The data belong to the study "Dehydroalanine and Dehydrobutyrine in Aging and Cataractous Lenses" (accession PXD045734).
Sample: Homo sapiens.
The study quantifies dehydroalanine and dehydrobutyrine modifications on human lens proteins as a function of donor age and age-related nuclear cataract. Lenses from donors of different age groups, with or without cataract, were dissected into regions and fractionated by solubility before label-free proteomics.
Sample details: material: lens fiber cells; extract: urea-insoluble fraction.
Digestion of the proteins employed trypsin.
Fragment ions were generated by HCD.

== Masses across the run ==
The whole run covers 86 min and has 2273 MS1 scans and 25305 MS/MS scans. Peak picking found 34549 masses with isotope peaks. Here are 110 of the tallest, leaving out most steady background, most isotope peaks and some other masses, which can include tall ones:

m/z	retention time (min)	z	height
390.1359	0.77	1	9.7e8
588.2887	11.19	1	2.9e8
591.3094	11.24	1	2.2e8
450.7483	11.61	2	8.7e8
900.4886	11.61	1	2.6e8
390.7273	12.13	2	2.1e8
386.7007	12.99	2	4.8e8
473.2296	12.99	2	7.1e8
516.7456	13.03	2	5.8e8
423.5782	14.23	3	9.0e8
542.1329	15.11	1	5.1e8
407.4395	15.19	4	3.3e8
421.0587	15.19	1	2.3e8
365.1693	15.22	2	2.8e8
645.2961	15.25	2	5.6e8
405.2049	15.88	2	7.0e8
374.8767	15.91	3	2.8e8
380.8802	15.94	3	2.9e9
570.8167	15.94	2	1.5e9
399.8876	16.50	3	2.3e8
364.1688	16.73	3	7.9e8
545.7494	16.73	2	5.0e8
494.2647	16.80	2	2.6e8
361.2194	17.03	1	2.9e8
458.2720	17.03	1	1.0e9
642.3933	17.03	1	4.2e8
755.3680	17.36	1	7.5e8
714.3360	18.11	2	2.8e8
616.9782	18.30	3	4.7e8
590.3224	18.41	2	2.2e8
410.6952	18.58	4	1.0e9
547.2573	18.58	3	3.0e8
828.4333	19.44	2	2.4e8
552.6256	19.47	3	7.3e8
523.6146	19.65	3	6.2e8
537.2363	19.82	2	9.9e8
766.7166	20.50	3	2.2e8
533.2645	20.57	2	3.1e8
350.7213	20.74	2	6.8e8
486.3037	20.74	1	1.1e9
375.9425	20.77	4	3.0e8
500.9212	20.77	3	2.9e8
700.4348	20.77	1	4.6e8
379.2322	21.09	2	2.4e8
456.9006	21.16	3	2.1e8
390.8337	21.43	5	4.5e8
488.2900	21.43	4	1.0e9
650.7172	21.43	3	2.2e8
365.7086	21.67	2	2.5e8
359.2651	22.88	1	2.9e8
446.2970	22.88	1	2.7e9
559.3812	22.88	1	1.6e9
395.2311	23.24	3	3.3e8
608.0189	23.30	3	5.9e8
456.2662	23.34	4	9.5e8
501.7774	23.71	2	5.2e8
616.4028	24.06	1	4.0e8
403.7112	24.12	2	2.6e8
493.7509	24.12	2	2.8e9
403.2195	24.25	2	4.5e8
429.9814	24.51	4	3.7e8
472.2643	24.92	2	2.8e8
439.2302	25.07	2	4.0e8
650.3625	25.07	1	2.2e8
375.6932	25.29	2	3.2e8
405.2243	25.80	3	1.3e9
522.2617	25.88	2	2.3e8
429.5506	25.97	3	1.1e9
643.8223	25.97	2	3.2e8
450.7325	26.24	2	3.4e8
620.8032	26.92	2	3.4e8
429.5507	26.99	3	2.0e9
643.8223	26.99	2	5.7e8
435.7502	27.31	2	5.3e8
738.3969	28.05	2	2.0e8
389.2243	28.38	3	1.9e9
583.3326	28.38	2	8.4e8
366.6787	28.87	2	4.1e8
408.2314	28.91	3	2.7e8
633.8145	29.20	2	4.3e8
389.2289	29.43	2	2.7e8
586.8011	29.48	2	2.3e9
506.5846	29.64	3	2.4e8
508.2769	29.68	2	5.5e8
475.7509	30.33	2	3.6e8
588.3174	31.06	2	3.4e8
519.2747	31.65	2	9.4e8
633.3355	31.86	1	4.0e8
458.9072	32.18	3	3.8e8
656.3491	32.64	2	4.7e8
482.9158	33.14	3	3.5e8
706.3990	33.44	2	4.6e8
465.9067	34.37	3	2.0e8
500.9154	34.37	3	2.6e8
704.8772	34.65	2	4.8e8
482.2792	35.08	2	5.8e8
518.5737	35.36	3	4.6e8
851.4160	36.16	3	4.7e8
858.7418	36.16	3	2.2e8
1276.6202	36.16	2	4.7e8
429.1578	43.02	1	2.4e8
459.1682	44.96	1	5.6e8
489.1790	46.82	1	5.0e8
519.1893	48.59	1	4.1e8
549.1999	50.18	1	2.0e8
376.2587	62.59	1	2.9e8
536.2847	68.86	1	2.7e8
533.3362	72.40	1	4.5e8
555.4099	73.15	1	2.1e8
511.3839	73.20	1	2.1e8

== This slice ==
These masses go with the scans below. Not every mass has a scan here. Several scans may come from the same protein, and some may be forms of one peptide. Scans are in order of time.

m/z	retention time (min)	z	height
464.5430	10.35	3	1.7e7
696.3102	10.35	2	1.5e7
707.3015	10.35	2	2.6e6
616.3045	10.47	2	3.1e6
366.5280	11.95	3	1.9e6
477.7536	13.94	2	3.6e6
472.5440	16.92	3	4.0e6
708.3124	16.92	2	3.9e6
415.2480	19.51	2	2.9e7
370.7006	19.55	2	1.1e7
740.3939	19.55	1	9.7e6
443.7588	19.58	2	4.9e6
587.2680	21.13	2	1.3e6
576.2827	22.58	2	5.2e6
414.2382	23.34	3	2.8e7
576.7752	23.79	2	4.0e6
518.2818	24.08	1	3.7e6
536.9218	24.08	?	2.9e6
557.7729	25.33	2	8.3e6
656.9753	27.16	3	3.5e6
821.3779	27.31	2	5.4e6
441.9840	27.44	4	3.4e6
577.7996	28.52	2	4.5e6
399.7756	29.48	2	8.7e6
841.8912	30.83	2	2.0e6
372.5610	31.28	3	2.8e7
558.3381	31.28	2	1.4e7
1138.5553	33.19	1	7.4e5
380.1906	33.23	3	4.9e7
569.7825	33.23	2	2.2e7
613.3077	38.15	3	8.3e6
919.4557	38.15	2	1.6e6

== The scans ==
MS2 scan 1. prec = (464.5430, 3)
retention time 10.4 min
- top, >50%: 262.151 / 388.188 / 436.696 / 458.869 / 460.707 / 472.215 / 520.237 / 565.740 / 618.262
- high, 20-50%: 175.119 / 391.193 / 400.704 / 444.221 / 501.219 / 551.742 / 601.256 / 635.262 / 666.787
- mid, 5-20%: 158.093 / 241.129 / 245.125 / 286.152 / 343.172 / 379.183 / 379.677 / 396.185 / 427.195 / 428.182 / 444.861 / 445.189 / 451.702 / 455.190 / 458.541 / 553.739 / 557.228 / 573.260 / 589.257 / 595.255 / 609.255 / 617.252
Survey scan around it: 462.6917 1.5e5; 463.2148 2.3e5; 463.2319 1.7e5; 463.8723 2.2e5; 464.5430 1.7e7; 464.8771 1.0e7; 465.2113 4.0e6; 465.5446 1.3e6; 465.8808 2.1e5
Likeliest peptide: REGEERDEESR
Conf.: 0.99
Source protein: Filensin (BFSP1, Q12934)
Marked peaks: y2 (262.151), b7 2+ (436.696), y7 2+ (460.707), b4 (472.215), p-NH3 3+ (458.869), y4 (520.237), y10 2+ (618.262), b9 2+ (565.740), y1 (175.119), y5 (635.262), a4 (444.221), y3 (391.193), b5 (601.256), b8 2+ (501.219), y9 2+ (553.739), b10 2+ (609.255), b6 2+ (379.183), y6 2+ (396.185), y1-NH3 (158.093), b2 (286.152), b3 (343.172), b7-NH3 2+ (428.182), y5-H2O (617.252), b4-NH3 (455.190), a5 (573.260), y2-NH3 (245.125), b9-NH3 2+ (557.228), y7-H2O 2+ (451.702), p-H2O 3+ (458.541)

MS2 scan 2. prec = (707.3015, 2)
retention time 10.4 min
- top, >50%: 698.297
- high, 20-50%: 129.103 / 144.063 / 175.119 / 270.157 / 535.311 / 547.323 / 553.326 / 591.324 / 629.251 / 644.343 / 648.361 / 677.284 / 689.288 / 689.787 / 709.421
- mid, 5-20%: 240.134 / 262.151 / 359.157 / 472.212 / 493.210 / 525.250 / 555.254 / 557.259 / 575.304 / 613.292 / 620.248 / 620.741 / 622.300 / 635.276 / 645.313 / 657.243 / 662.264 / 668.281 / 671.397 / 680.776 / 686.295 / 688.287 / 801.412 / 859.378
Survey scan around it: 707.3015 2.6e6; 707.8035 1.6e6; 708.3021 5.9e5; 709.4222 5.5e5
Against scan 1, this peptide measures about 21.98 Da heavier. The peaks in common include scan 1's b4, y1 and y2. Shifted by that mass, divided by the ion's charge: scan 1's b10 2+ to 620.248, y5 to 657.243, y10 2+ to 629.251.
Likeliest peptide: REGEERDEESR, carrying a sodium ion in place of a proton (+21.982 Da) at an undetermined site
Conf.: 0.90
Source protein: Filensin (BFSP1, Q12934)
Marked peaks: p-H2O 2+ (698.297), y10 2+ (629.251), y1 (175.119), y10-NH3 2+ (620.741), b10 2+ (620.248), y5 (657.243), y2 (262.151), b4 (472.212)

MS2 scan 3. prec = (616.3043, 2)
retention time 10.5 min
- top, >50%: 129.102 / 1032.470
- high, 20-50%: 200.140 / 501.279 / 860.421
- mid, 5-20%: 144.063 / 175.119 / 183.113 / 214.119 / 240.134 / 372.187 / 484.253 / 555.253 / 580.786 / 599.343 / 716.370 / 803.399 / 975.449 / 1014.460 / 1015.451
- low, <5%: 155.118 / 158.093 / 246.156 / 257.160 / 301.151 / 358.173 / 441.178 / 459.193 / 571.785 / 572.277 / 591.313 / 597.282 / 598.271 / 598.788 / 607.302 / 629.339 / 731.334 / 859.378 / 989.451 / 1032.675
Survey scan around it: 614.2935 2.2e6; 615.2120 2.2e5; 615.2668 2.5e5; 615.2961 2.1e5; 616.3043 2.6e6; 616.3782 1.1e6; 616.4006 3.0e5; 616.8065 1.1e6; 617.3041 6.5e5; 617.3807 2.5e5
Likeliest peptide: AKGN[Deamidated]GSSQPGTAR
Conf.: 0.99
Source protein: Ras-related protein Rab-21 (RAB21, Q9UL25)
Marked peaks: y11 (1032.470), y9 (860.421), y5 (501.279), b2 (200.140), y1 (175.119), y12 2+ (580.786), y10 (975.449), b4 (372.187), y7 (716.370), y8 (803.399), y5-NH3 (484.253), b3-NH3 (240.134), y11-H2O (1014.460), y11-NH3 (1015.451), b2-NH3 (183.113), y6 (629.339), y12-NH3 2+ (572.277), p-H2O 2+ (607.302), y2 (246.156), b8 (731.334), b3 (257.160), int KGN[Deamidated] (301.151), y12-H2O 2+ (571.785), int KGN[Deamidated]G (358.173), y1-NH3 (158.093)

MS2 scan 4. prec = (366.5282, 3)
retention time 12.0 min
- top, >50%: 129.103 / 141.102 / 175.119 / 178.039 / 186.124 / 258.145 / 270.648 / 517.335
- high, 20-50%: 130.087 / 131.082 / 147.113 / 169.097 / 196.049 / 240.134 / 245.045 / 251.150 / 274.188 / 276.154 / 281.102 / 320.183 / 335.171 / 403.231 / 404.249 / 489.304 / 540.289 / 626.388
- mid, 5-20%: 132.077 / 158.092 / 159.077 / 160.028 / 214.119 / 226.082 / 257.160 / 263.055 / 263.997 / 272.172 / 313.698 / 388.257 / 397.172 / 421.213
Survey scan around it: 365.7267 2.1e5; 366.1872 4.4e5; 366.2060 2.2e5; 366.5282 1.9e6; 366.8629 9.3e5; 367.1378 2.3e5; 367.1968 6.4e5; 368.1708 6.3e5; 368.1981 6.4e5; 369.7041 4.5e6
Likeliest peptide: K[Carbamidomethyl]ASDVHEVR
Conf.: 0.60
Other possibilities: [Carbamidomethyl]-KASDVHEVR (prob. 0.20); another sequence or form (prob. 0.20)
Source protein: Pyruvate kinase PKM (PKM, P14618), if the peptide is right
Marked peaks, assuming the first: y4 2+ (270.648), y1 (175.119), y3 (403.231), y4 (540.289), y2 (274.188), b2-NH3 (240.134), y5 2+ (320.183), b2 (257.160), y7 2+ (421.213), y1-NH3 (158.092)

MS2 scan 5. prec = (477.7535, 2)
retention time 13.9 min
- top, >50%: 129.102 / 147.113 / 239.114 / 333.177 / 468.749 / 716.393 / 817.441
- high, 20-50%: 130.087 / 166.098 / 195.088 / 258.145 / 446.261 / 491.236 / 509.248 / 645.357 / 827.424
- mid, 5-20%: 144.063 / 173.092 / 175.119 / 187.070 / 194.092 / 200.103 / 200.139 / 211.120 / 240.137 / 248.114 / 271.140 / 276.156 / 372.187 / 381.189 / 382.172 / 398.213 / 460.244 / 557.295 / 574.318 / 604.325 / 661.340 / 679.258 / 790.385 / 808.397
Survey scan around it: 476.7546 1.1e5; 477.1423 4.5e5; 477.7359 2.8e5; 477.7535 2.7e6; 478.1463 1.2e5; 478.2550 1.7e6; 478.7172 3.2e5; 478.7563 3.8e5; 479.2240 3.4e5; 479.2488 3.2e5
Likeliest peptide: HTAAQLGEK
Conf.: 0.99
Source protein: Solute carrier family 12 member 2 (SLC12A2, P55011)
Marked peaks: p-H2O 2+ (468.749), y8 (817.441), y7 (716.393), b2 (239.114), y1-H2O (129.102), y3 (333.177), y1 (147.113), y4 (446.261), y1-NH3 (130.087), b5 (509.248), y2-H2O (258.145), y6 (645.357), b5-H2O (491.236), b7-H2O (661.340), int AAQ (271.140), a2 (211.120), y2 (276.156), b8-H2O (790.385), b4 (381.189), int AQ (200.103), int TAAQ (372.187), y5 (574.318), b8 (808.397), int TA (173.092), y5-NH3 (557.295), int GE (187.070), b6-H2O (604.325)

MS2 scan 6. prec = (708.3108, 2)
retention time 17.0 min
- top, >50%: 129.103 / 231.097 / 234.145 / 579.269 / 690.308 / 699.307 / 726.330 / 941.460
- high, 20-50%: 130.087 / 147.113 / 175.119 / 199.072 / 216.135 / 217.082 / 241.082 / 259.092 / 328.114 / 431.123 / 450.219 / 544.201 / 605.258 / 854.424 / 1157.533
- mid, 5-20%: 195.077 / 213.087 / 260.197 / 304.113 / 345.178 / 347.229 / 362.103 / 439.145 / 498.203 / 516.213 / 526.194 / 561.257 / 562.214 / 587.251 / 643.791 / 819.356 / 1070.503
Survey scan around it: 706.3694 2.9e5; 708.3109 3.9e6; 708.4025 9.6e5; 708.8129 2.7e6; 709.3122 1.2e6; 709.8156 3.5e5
Likeliest peptide: EESESKFESESK
Conf.: 0.99
Source protein: Filensin (BFSP1, Q12934)
Marked peaks: y2 (234.145), y1-H2O (129.103), y5 (579.269), p-H2O 2+ (699.307), y6 (726.330), y8 (941.460), a2 (231.097), y1 (147.113), y10 (1157.533), y2-H2O (216.135), y4 (450.219), b2-H2O (241.082), b2 (259.092), y1-NH3 (130.087), int ES (217.082), y7 (854.424), b3-H2O (328.114), int ES-H2O (199.072), y9 (1070.503), y5-H2O (561.257), y11 2+ (643.791), int SES (304.113), y3-H2O (345.178), b7-H2O (819.356)

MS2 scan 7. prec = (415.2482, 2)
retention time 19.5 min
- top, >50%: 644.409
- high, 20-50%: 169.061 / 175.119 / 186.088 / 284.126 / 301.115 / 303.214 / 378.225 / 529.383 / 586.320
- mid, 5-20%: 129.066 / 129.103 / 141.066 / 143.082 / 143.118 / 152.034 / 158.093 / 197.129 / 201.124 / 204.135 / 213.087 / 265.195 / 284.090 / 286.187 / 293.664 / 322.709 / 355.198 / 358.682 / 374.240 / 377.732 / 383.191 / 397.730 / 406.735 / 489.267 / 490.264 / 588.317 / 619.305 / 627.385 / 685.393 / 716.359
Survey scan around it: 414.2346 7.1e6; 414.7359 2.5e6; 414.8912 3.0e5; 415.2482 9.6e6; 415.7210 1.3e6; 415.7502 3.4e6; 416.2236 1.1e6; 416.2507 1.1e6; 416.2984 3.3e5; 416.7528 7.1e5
Likeliest peptide: GQDLLKR
Conf.: 0.35
Other possibilities: another sequence or form (prob. 0.65)
Source protein: Protein 4.1 (EPB41, P11171), if the peptide is right
Marked peaks: y5 (644.409), y4 (529.383), y1 (175.119), y6-NH3 2+ (378.225), b2-NH3 (169.061), y2 (303.214), b2 (186.088), b3 (301.115), b3-NH3 (284.090), y5 2+ (322.709), p-NH3 2+ (406.735), y6-H2O 2+ (377.732), y2-NH3 (286.187), y5-NH3 (627.385), y4 2+ (265.195), a2 (158.093)

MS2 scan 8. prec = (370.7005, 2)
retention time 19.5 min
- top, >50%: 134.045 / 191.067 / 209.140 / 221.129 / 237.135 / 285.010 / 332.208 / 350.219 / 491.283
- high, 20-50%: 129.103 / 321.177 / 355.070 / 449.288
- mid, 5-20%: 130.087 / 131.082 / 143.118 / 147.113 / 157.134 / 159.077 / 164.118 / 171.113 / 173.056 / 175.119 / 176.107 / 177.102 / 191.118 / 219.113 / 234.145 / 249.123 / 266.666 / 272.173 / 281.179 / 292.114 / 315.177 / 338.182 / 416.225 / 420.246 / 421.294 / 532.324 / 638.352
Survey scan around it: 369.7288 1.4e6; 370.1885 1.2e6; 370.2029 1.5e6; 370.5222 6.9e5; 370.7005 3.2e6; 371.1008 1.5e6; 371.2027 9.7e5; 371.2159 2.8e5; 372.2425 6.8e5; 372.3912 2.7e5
Likeliest peptide: HVLVTGD
Conf.: 0.95
Source protein: Filensin (BFSP1, Q12934)
Marked peaks: y1 (134.045), b2 (237.135), b3 (350.219), b3-H2O (332.208), a2 (209.140), y2 (191.067), b4 (449.288), y2-H2O (173.056), int TG (159.077), b5-H2O 2+ (266.666), b5-H2O (532.324), a4 (421.294), y3 (292.114), int TG-CO (131.082)

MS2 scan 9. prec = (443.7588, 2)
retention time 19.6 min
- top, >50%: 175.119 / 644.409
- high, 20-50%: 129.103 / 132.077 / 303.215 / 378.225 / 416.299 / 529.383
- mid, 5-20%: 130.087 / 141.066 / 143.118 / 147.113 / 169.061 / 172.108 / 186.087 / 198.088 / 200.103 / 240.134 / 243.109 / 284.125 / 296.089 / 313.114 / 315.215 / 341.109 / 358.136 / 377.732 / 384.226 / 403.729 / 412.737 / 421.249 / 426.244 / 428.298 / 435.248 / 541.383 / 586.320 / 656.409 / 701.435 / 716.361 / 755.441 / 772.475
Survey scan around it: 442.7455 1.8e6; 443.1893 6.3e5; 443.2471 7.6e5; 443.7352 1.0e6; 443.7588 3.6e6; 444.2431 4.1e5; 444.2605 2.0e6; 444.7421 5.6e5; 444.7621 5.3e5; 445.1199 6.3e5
Likeliest peptide: [Carbamidomethyl]-GQDLLKR
Conf.: 0.85
Other possibilities: another sequence or form (prob. 0.15)
Source protein: Protein 4.1 (EPB41, P11171)
Marked peaks: y5 (644.409), y1 (175.119), y4 (529.383), y6-NH3 2+ (378.225), y3 (416.299), y2 (303.215), b3 (358.136), y6-NH3 (755.441), b2 (243.109), y6-H2O 2+ (377.732), p-NH3 2+ (435.248), b3-NH3 (341.109), y6 (772.475)

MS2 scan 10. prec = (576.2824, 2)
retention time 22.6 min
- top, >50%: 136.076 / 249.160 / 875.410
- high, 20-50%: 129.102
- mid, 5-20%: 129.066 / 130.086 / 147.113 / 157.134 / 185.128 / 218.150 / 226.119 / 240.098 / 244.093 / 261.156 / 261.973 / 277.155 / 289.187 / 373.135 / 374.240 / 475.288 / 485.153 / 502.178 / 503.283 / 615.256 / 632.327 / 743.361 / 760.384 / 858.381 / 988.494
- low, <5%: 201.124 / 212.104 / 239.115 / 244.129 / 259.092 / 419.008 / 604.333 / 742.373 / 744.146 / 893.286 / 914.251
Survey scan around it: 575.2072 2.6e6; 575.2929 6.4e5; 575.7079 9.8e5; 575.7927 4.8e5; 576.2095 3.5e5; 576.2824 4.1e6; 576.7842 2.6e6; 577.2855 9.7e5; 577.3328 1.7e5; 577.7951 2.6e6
Likeliest peptide: YIDQEELNK
Conf.: 0.99
Source protein: Heat shock protein HSP 90-alpha (HSP90AA1, P07900) (or a close relative)
Marked peaks: Y immonium (136.076), a2 (249.160), y7 (875.410), y1-H2O (129.102), y2 (261.156), int DQEE (502.178), y1 (147.113), int DQ (244.093), y6 (760.384), y3 (374.240), y8 (988.494), int DQE (373.135), y4 (503.283), y5 (632.327), b2 (277.155), y1-NH3 (130.086), y6-NH3 (743.361), y7-NH3 (858.381), y2-NH3 (244.129), int EE (259.092), y6-H2O (742.373)

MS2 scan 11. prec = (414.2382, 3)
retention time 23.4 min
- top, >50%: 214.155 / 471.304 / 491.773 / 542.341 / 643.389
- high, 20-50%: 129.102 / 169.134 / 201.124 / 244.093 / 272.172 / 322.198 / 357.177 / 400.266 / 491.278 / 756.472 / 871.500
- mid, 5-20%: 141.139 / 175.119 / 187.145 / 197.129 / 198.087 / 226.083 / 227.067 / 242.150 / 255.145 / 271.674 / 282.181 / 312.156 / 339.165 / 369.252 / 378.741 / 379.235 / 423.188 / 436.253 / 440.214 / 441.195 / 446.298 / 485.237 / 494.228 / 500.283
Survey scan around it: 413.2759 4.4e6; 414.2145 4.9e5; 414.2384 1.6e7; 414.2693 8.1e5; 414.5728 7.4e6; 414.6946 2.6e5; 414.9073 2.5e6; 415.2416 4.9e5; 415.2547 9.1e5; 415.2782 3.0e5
Likeliest peptide: no reliable match

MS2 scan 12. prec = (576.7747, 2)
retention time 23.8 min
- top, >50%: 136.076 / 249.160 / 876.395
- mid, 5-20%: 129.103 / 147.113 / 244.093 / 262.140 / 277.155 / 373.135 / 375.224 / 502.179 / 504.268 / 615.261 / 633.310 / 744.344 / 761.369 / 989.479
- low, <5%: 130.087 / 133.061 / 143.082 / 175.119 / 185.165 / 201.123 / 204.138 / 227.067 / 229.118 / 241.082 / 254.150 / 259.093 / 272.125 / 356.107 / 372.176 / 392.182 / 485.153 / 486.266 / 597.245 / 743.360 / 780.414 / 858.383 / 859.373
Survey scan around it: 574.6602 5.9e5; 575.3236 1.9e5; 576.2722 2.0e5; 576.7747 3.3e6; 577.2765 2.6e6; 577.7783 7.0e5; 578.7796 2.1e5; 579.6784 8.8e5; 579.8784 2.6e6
Against scan 10, this peptide measures about 0.98 Da heavier. The peaks in common include that scan's b2 and y1. Shifted by that mass: scan 10's y2 to 262.140, y3 to 375.224, y4 to 504.268, y5 to 633.310, y6 to 761.369.
Likeliest peptide: YIDQEELN[Deamidated]K
Conf.: 0.99
Source protein: Heat shock protein HSP 90-alpha (HSP90AA1, P07900) (or a close relative)
Marked peaks: Y immonium (136.076), a2 (249.160), y7 (876.395), int DQEE (502.179), y8 (989.479), y3 (375.224), y2 (262.140), int DQE (373.135), int DQ (244.093), y5 (633.310), y4 (504.268), y6 (761.369), y1-H2O (129.103), y1 (147.113), y6-NH3 (744.344), b2 (277.155), y1-NH3 (130.087), y7-NH3 (859.373), int EE (259.093), y6-H2O (743.360), int ID-CO (201.123), int ID (229.118), b3 (392.182), int EE-H2O (241.082), y7-H2O (858.383), int EEL (372.176)

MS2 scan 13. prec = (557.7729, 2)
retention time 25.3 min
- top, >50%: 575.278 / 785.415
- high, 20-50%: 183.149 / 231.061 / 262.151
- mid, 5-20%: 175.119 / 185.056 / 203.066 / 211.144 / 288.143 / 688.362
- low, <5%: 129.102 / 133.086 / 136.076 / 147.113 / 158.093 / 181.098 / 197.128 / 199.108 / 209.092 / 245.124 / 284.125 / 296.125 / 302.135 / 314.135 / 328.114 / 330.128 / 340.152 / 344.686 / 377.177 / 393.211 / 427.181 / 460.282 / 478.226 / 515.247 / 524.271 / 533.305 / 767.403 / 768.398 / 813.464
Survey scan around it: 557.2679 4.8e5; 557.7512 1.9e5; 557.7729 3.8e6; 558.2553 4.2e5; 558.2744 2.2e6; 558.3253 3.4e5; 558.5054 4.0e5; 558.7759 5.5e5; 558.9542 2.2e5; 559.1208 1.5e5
Likeliest peptide: N[Deamidated]DVPLPTDSR
Conf.: 0.98
Source protein: Junctional adhesion molecule C (JAM3, Q9BX67)
Marked peaks: y7 (785.415), y5 (575.278), y2 (262.151), int PL-CO (183.149), b2 (231.061), int PL (211.144), y5 2+ (288.143), a2 (203.066), y6 (688.362), y1 (175.119), y7 2+ (393.211), b3 (330.128), y4 (478.226), int PTD (314.135), a3 (302.135), y3 (377.177), b4 (427.181), y1-NH3 (158.093), int PT-H2O (181.098), y7-H2O (767.403), y2-NH3 (245.124), y6 2+ (344.686), int VP (197.128), int PT (199.108), int PTD-H2O (296.125), int PLPTD (524.271)

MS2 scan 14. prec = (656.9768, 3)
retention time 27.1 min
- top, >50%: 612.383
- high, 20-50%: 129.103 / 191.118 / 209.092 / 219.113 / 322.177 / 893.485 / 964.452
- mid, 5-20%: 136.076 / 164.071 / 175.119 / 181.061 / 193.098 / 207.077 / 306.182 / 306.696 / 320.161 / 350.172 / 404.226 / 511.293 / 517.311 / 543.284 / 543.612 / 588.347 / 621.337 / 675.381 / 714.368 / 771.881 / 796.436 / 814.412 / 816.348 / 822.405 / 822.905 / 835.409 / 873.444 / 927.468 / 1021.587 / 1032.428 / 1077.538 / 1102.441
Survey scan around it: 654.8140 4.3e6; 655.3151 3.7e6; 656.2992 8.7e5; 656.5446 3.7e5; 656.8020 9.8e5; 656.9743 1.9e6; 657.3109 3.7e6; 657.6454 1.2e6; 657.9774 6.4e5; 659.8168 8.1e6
Likeliest peptide: FATDGEGYKP[Oxidation]C[Carbamidomethyl]DPQVIR
Conf.: 0.35
Other possibilities: another sequence or form (prob. 0.65)
Source protein: Spectrin beta chain, non-erythrocytic 1 (SPTBN1, Q01082), if the peptide is right
Marked peaks: y5 (612.383), a2 (191.118), b2 (219.113), y1 (175.119), Y immonium (136.076), b3 (320.161), y5 2+ (306.696)

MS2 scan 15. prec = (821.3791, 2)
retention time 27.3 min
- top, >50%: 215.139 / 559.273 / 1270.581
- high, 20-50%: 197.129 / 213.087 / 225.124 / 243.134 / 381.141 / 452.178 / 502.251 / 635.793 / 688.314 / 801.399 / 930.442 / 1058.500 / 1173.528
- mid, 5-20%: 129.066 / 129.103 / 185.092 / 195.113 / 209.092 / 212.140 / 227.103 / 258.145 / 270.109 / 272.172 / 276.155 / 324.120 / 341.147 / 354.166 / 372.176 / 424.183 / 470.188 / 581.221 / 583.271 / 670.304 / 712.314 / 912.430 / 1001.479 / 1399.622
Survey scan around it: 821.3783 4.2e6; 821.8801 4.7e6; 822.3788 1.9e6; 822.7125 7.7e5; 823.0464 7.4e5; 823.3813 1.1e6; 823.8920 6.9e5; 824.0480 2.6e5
Likeliest peptide: EIEPDGAELEGPEEK
Conf.: 0.99
Source protein: Filensin (BFSP1, Q12934)
Marked peaks: a2 (215.139), y12 (1270.581), y5 (559.273), y12 2+ (635.793), b2 (243.134), y7 (801.399), y6 (688.314), y10 (1058.500), y8 (930.442), b2-H2O (225.124), y11 (1173.528), y4 (502.251), int PD (213.087), int PDG (270.109), int PDGAE (470.188), y2 (276.155), int PDGA (341.147), b7 (712.314), y6-H2O (670.304), int EP-H2O (209.092), b3 (372.176), y9 (1001.479), y2-H2O (258.145), y13 (1399.622), int PDGAEL (583.271), int PD-CO (185.092), int EP (227.103), b3-H2O (354.166), y8-H2O (912.430), y1-H2O (129.103), int GA (129.066)

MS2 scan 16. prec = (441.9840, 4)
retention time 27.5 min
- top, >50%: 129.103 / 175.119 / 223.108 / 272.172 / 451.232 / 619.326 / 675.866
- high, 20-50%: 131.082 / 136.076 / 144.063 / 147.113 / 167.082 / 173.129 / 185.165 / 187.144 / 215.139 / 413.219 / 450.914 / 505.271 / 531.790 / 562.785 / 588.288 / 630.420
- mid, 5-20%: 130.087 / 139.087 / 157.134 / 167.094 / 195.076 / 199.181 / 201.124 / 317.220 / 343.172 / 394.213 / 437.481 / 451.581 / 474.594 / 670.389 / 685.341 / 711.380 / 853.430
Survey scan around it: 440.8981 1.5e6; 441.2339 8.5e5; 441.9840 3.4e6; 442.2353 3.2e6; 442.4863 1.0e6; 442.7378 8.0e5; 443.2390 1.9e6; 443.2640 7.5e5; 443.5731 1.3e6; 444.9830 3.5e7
Likeliest peptide: [Carbamidomethyl]-QASALIDRPAPHFER
Conf.: 0.60
Other possibilities: another sequence or form (prob. 0.40)
Source protein: Protein 4.1 (EPB41, P11171), if the peptide is right
Marked peaks: y10 2+ (619.326), y11 2+ (675.866), y3 (451.232), y1 (175.119), y11 3+ (450.914), b9 2+ (505.271), y9 2+ (562.785), b10-H2O 2+ (531.790), y4 (588.288), y10 3+ (413.219), y12 3+ (474.594), y7 (853.430), y5 2+ (343.172), y5 (685.341), p-H2O 4+ (437.481), y12 2+ (711.380)

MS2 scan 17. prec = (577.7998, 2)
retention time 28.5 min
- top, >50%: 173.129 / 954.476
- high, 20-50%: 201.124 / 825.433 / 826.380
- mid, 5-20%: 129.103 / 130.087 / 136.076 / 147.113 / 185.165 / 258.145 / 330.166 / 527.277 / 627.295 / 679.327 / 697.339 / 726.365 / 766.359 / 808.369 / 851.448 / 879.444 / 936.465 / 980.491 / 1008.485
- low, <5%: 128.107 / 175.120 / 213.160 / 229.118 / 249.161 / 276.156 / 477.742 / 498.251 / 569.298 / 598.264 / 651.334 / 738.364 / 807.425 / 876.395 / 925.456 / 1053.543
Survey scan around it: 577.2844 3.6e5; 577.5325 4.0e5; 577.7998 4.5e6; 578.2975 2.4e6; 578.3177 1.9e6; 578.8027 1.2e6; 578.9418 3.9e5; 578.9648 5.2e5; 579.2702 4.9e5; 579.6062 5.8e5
Likeliest peptide: TVEVVESIEK, carrying a sodium ion in place of a proton (+21.982 Da) at an undetermined site
Conf.: 0.90
Source protein: Filensin (BFSP1, Q12934)
Marked peaks: a2 (173.129), y8 (954.476), b2 (201.124), y7 (825.433), y6 (726.365), y8-H2O (936.465), y1-H2O (129.103), b9 (1008.485), y1 (147.113), a8 (851.448), b3 (330.166), y1-NH3 (130.087), a9 (980.491), y9 2+ (527.277), y2-H2O (258.145), b7 (766.359), y5 (627.295), b6 (679.327), b8 (879.444), y8 2+ (477.742), y9 (1053.543), int VE (229.118), y2 (276.156), a7 (738.364), y7-H2O (807.425), a6 (651.334)

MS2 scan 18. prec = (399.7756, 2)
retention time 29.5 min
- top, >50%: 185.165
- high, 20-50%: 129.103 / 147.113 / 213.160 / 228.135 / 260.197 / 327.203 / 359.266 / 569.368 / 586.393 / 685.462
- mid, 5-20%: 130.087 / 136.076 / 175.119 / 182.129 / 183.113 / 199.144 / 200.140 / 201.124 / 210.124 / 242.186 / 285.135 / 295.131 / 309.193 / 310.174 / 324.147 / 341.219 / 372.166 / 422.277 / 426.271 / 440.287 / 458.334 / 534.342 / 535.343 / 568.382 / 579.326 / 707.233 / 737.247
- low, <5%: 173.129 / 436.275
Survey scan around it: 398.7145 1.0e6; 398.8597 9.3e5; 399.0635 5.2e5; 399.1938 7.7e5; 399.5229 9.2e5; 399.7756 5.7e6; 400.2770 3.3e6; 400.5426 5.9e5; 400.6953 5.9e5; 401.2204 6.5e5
Likeliest peptide: LVQVVLK
Conf.: 0.99
Source protein: Filensin (BFSP1, Q12934)
Marked peaks: a2 (185.165), y5 (586.393), int VQV (327.203), int VQ (228.135), y5-NH3 (569.368), y1 (147.113), y2 (260.197), y6 (685.462), y1-H2O (129.103), y3 (359.266), b2 (213.160), y1-NH3 (130.087), y4 (458.334), int VQ-CO (200.140), b4 (440.287), b3 (341.219), int VQVV (426.271), b4-H2O (422.277), int VV (199.144), y2-H2O (242.186)

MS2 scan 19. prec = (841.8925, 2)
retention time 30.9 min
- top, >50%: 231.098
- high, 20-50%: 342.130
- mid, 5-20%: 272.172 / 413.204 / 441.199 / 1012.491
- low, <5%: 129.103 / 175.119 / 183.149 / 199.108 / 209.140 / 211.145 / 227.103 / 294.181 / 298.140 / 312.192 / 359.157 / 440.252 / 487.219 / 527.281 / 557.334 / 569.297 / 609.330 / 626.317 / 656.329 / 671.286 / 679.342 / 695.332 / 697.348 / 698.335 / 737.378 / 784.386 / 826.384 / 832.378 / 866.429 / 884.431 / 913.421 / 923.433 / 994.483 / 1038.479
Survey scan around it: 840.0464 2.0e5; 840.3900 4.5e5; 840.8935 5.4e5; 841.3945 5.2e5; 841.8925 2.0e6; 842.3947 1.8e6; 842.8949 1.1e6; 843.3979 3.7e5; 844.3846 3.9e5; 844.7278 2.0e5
Likeliest peptide: EVSPLTQEGAPEDVPD
Conf.: 0.85
Other possibilities: another sequence or form (prob. 0.15)
Source protein: Filensin (BFSP1, Q12934)
Marked peaks: y2 (231.098), int PED (342.130), int PEDV (441.199), b10 (1012.491), b4 (413.204), int PLTQ (440.252), int PE (227.103), b10-H2O (994.483), b8 (884.431), y6 (671.286), int PLT (312.192), int PLT-H2O (294.181), b8-H2O (866.429), int PL-CO (183.149), int PE-CO (199.108), int TQE (359.157), b7-H2O (737.378), b3-H2O (298.140), int PL (211.145), b9-H2O (923.433)

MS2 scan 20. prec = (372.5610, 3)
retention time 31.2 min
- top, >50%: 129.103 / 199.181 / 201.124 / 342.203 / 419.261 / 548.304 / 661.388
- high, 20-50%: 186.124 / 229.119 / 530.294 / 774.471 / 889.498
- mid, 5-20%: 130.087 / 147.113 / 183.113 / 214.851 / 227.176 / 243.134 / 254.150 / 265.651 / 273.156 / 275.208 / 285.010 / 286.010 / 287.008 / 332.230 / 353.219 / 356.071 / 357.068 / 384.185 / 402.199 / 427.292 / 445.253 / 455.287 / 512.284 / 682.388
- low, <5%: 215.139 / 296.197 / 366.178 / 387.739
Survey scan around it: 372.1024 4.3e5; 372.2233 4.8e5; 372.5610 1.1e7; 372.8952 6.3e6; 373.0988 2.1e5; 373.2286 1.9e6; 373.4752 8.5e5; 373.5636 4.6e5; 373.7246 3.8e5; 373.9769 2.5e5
Likeliest peptide: ILDLIESGKK
Conf.: 0.99
Source protein: Aldehyde dehydrogenase 1A1 (ALDH1A1, P00352)
Marked peaks: int LD-CO (201.124), y5 (548.304), y6 (661.388), b3 (342.203), y1-H2O (129.103), a2 (199.181), y4 (419.261), int LD (229.119), int GK (186.124), y5-H2O (530.294), y8 (889.498), y7 (774.471), b2 (227.176), y3 (332.230), int SGK (273.156), y1 (147.113), y2 (275.208), a4 (427.292), int ESGK (402.199), int IE (243.134), y8 2+ (445.253), y1-NH3 (130.087), b4 (455.287), y5-H2O 2+ (265.651), y7 2+ (387.739), int IE-CO (215.139)

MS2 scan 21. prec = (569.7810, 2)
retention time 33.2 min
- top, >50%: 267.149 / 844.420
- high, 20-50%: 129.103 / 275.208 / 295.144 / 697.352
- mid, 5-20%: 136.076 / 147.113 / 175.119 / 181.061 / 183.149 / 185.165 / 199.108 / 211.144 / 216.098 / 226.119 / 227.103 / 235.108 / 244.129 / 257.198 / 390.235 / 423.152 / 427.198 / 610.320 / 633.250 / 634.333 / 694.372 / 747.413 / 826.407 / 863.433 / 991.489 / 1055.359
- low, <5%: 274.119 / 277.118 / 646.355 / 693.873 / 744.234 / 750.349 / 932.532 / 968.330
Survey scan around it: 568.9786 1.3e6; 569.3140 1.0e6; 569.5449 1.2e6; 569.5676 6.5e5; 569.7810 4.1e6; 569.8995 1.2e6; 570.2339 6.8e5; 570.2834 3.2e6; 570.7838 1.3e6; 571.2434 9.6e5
Likeliest peptide: FFFSGYDKK
Conf.: 0.99
Source protein: Carbonic anhydrase 4 (CA4, P22748)
Marked peaks: a2 (267.149), y7 (844.420), y6 (697.352), b2 (295.144), y1-H2O (129.103), y2 (275.208), y5 (610.320), y8 (991.489), int DK (244.129), y3 (390.235), int SGYD (423.152), Y immonium (136.076), y7-H2O (826.407), y1 (147.113), int FS (235.108), y2-H2O (257.198)

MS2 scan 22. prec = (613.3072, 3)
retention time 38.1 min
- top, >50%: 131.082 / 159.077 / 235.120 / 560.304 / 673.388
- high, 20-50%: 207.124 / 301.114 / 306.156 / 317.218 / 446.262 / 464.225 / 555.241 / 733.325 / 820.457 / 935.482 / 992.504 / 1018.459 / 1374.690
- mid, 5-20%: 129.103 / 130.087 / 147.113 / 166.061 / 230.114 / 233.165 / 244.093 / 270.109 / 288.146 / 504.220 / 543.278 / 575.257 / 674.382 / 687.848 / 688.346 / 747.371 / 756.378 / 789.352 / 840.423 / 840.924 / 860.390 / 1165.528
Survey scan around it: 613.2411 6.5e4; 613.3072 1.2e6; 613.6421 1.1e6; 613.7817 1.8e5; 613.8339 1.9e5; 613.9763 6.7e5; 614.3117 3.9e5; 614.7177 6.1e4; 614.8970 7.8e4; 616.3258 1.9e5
Likeliest peptide: SAAPHPGDIGDFINEGLK
Conf.: 0.99
Source protein: Cadherin-2 (CDH2, P19022)
Marked peaks: a2 (131.082), y5 (560.304), b2 (159.077), int PH (235.120), y6 (673.388), y13 (1374.690), b11 (1018.459), b8 (733.325), y7 (820.457), y9 (992.504), y3 (317.218), int APH (306.156), int PH-CO (207.124), int PGDIGD (555.241), int NEG (301.114), b5 (464.225), y8 (935.482), y4 (446.262), int PGD (270.109), y14 2+ (756.378), int PHPGD (504.220), y1 (147.113), int NE (244.093), y14-H2O 2+ (747.371), y13 2+ M+1 (688.346), b3 (230.114), b12 (1165.528), y5-NH3 (543.278), y13 2+ (687.848), y16 2+ M+1 (840.924), y1-H2O (129.103), y1-NH3 (130.087), y16 2+ (840.423)

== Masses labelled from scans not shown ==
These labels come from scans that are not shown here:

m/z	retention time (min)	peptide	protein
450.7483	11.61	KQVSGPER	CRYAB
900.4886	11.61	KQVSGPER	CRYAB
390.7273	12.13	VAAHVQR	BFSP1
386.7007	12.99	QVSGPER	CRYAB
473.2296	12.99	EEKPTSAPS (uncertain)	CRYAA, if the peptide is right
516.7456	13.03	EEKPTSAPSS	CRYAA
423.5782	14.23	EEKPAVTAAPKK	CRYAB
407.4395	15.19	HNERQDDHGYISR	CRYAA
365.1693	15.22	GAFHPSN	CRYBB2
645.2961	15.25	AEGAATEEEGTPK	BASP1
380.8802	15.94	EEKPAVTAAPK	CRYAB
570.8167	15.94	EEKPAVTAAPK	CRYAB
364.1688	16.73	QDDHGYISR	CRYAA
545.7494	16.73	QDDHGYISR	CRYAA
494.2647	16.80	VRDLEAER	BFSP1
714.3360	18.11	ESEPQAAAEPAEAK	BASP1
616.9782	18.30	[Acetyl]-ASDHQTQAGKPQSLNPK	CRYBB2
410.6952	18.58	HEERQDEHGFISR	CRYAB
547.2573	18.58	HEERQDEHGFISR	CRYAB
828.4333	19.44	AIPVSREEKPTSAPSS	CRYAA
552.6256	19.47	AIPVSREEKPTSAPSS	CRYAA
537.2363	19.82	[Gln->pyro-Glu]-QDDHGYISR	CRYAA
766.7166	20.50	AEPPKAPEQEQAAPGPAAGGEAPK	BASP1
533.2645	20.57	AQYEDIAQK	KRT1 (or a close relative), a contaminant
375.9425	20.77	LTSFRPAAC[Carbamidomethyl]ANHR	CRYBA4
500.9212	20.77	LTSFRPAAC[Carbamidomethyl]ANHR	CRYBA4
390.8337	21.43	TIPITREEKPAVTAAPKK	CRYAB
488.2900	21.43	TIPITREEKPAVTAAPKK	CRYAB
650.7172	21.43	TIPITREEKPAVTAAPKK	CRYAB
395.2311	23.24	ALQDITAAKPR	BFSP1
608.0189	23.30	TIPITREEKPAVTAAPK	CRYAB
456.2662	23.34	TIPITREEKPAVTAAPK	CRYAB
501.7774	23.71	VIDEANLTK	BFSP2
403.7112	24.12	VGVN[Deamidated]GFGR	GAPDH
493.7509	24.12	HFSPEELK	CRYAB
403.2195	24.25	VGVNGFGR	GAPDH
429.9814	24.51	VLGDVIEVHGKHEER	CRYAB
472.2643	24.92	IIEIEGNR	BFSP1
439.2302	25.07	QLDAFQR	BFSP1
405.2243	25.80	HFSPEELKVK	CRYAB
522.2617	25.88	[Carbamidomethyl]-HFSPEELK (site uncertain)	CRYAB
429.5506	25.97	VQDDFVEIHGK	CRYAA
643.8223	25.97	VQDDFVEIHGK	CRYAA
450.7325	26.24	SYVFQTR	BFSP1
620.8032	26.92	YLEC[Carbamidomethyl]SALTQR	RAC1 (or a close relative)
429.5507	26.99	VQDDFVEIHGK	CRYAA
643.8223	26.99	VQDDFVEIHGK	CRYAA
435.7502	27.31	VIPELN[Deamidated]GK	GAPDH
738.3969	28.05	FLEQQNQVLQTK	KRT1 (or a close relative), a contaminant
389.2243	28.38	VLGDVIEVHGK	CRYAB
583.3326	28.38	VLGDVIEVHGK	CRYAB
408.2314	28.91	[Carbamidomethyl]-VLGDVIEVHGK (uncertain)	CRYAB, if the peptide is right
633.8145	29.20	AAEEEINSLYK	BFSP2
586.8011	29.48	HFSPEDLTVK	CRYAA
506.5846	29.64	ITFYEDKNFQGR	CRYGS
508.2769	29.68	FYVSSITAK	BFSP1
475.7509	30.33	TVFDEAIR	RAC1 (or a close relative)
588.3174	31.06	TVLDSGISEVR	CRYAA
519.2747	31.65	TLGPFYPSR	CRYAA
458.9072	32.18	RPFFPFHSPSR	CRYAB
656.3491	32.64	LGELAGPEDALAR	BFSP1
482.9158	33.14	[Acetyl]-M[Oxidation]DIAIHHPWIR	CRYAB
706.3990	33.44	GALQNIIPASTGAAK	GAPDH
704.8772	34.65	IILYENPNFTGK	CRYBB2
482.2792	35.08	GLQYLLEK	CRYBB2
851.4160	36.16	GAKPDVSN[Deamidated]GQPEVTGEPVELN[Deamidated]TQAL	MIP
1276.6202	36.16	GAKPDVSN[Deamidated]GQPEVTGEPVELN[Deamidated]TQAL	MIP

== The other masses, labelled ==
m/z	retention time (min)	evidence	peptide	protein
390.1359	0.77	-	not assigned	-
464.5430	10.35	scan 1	REGEERDEESR	BFSP1
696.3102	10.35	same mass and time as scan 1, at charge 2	REGEERDEESR	BFSP1
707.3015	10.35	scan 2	REGEERDEESR with a sodium ion in place of a proton (+21.982 Da); the site is not settled	BFSP1
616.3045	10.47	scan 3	AKGN[Deamidated]GSSQPGTAR	RAB21
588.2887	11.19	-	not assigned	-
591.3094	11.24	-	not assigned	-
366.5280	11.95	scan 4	K[Carbamidomethyl]ASDVHEVR (uncertain)	PKM, if the peptide is right
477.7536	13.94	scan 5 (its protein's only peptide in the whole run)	HTAAQLGEK	SLC12A2 (rests on one peptide)
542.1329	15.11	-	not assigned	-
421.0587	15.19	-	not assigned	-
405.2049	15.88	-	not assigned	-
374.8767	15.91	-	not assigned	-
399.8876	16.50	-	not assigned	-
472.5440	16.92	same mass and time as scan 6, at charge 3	EESESKFESESK	BFSP1
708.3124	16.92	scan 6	EESESKFESESK	BFSP1
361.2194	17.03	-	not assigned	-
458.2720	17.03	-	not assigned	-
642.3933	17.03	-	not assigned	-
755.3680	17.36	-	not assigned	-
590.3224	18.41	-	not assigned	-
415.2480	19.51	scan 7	GQDLLKR (only a guess)	EPB41, if the peptide is right
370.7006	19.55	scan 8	HVLVTGD	BFSP1
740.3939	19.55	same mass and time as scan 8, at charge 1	HVLVTGD	BFSP1
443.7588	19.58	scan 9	[Carbamidomethyl]-GQDLLKR	EPB41
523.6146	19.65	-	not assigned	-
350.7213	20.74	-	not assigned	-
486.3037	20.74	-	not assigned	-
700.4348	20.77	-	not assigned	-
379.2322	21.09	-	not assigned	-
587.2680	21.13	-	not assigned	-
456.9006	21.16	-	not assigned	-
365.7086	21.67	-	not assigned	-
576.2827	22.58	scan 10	YIDQEELNK	HSP90AA1 (or a close relative)
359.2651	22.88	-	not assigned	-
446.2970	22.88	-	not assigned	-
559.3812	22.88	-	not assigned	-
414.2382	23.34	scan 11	not assigned	-
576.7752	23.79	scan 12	YIDQEELN[Deamidated]K	HSP90AA1 (or a close relative)
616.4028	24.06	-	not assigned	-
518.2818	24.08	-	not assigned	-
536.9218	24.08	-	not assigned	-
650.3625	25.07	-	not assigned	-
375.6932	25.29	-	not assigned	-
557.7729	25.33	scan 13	N[Deamidated]DVPLPTDSR	JAM3
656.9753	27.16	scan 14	FATDGEGYKP[Oxidation]C[Carbamidomethyl]DPQVIR (only a guess)	SPTBN1, if the peptide is right
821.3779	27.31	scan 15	EIEPDGAELEGPEEK	BFSP1
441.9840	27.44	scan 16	[Carbamidomethyl]-QASALIDRPAPHFER (uncertain)	EPB41, if the peptide is right
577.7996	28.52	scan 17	TVEVVESIEK plus a sodium ion in place of a proton (+21.982 Da), site not determined	BFSP1
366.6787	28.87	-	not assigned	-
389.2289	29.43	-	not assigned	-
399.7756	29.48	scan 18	LVQVVLK	BFSP1
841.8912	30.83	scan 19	EVSPLTQEGAPEDVPD	BFSP1
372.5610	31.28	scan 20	ILDLIESGKK	ALDH1A1
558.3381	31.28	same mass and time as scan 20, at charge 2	ILDLIESGKK	ALDH1A1
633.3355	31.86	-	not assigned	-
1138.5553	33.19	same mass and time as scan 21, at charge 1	FFFSGYDKK	CA4
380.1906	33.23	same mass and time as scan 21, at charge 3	FFFSGYDKK	CA4
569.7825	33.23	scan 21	FFFSGYDKK	CA4
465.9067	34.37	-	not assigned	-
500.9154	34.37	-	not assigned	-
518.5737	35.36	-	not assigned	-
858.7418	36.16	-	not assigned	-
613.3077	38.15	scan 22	SAAPHPGDIGDFINEGLK	CDH2
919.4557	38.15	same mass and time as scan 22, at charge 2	SAAPHPGDIGDFINEGLK	CDH2
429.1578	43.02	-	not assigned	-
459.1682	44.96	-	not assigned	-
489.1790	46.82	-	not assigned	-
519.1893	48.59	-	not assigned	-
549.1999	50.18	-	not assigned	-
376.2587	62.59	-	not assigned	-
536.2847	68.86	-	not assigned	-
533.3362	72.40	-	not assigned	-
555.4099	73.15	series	probably a PEG-type polymer or detergent, in a series with steps of C2H4O	-
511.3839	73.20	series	probably a PEG-type polymer or detergent, in a series with steps of C2H4O	-

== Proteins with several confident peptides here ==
- Scans 1, 2, 6, 8, 15, 17, 18 and 19: 7 peptides of Filensin (BFSP1, Q12934). These scans cover residues 399-433, 470-476, 545-570 and 621-630 of its 665 residues.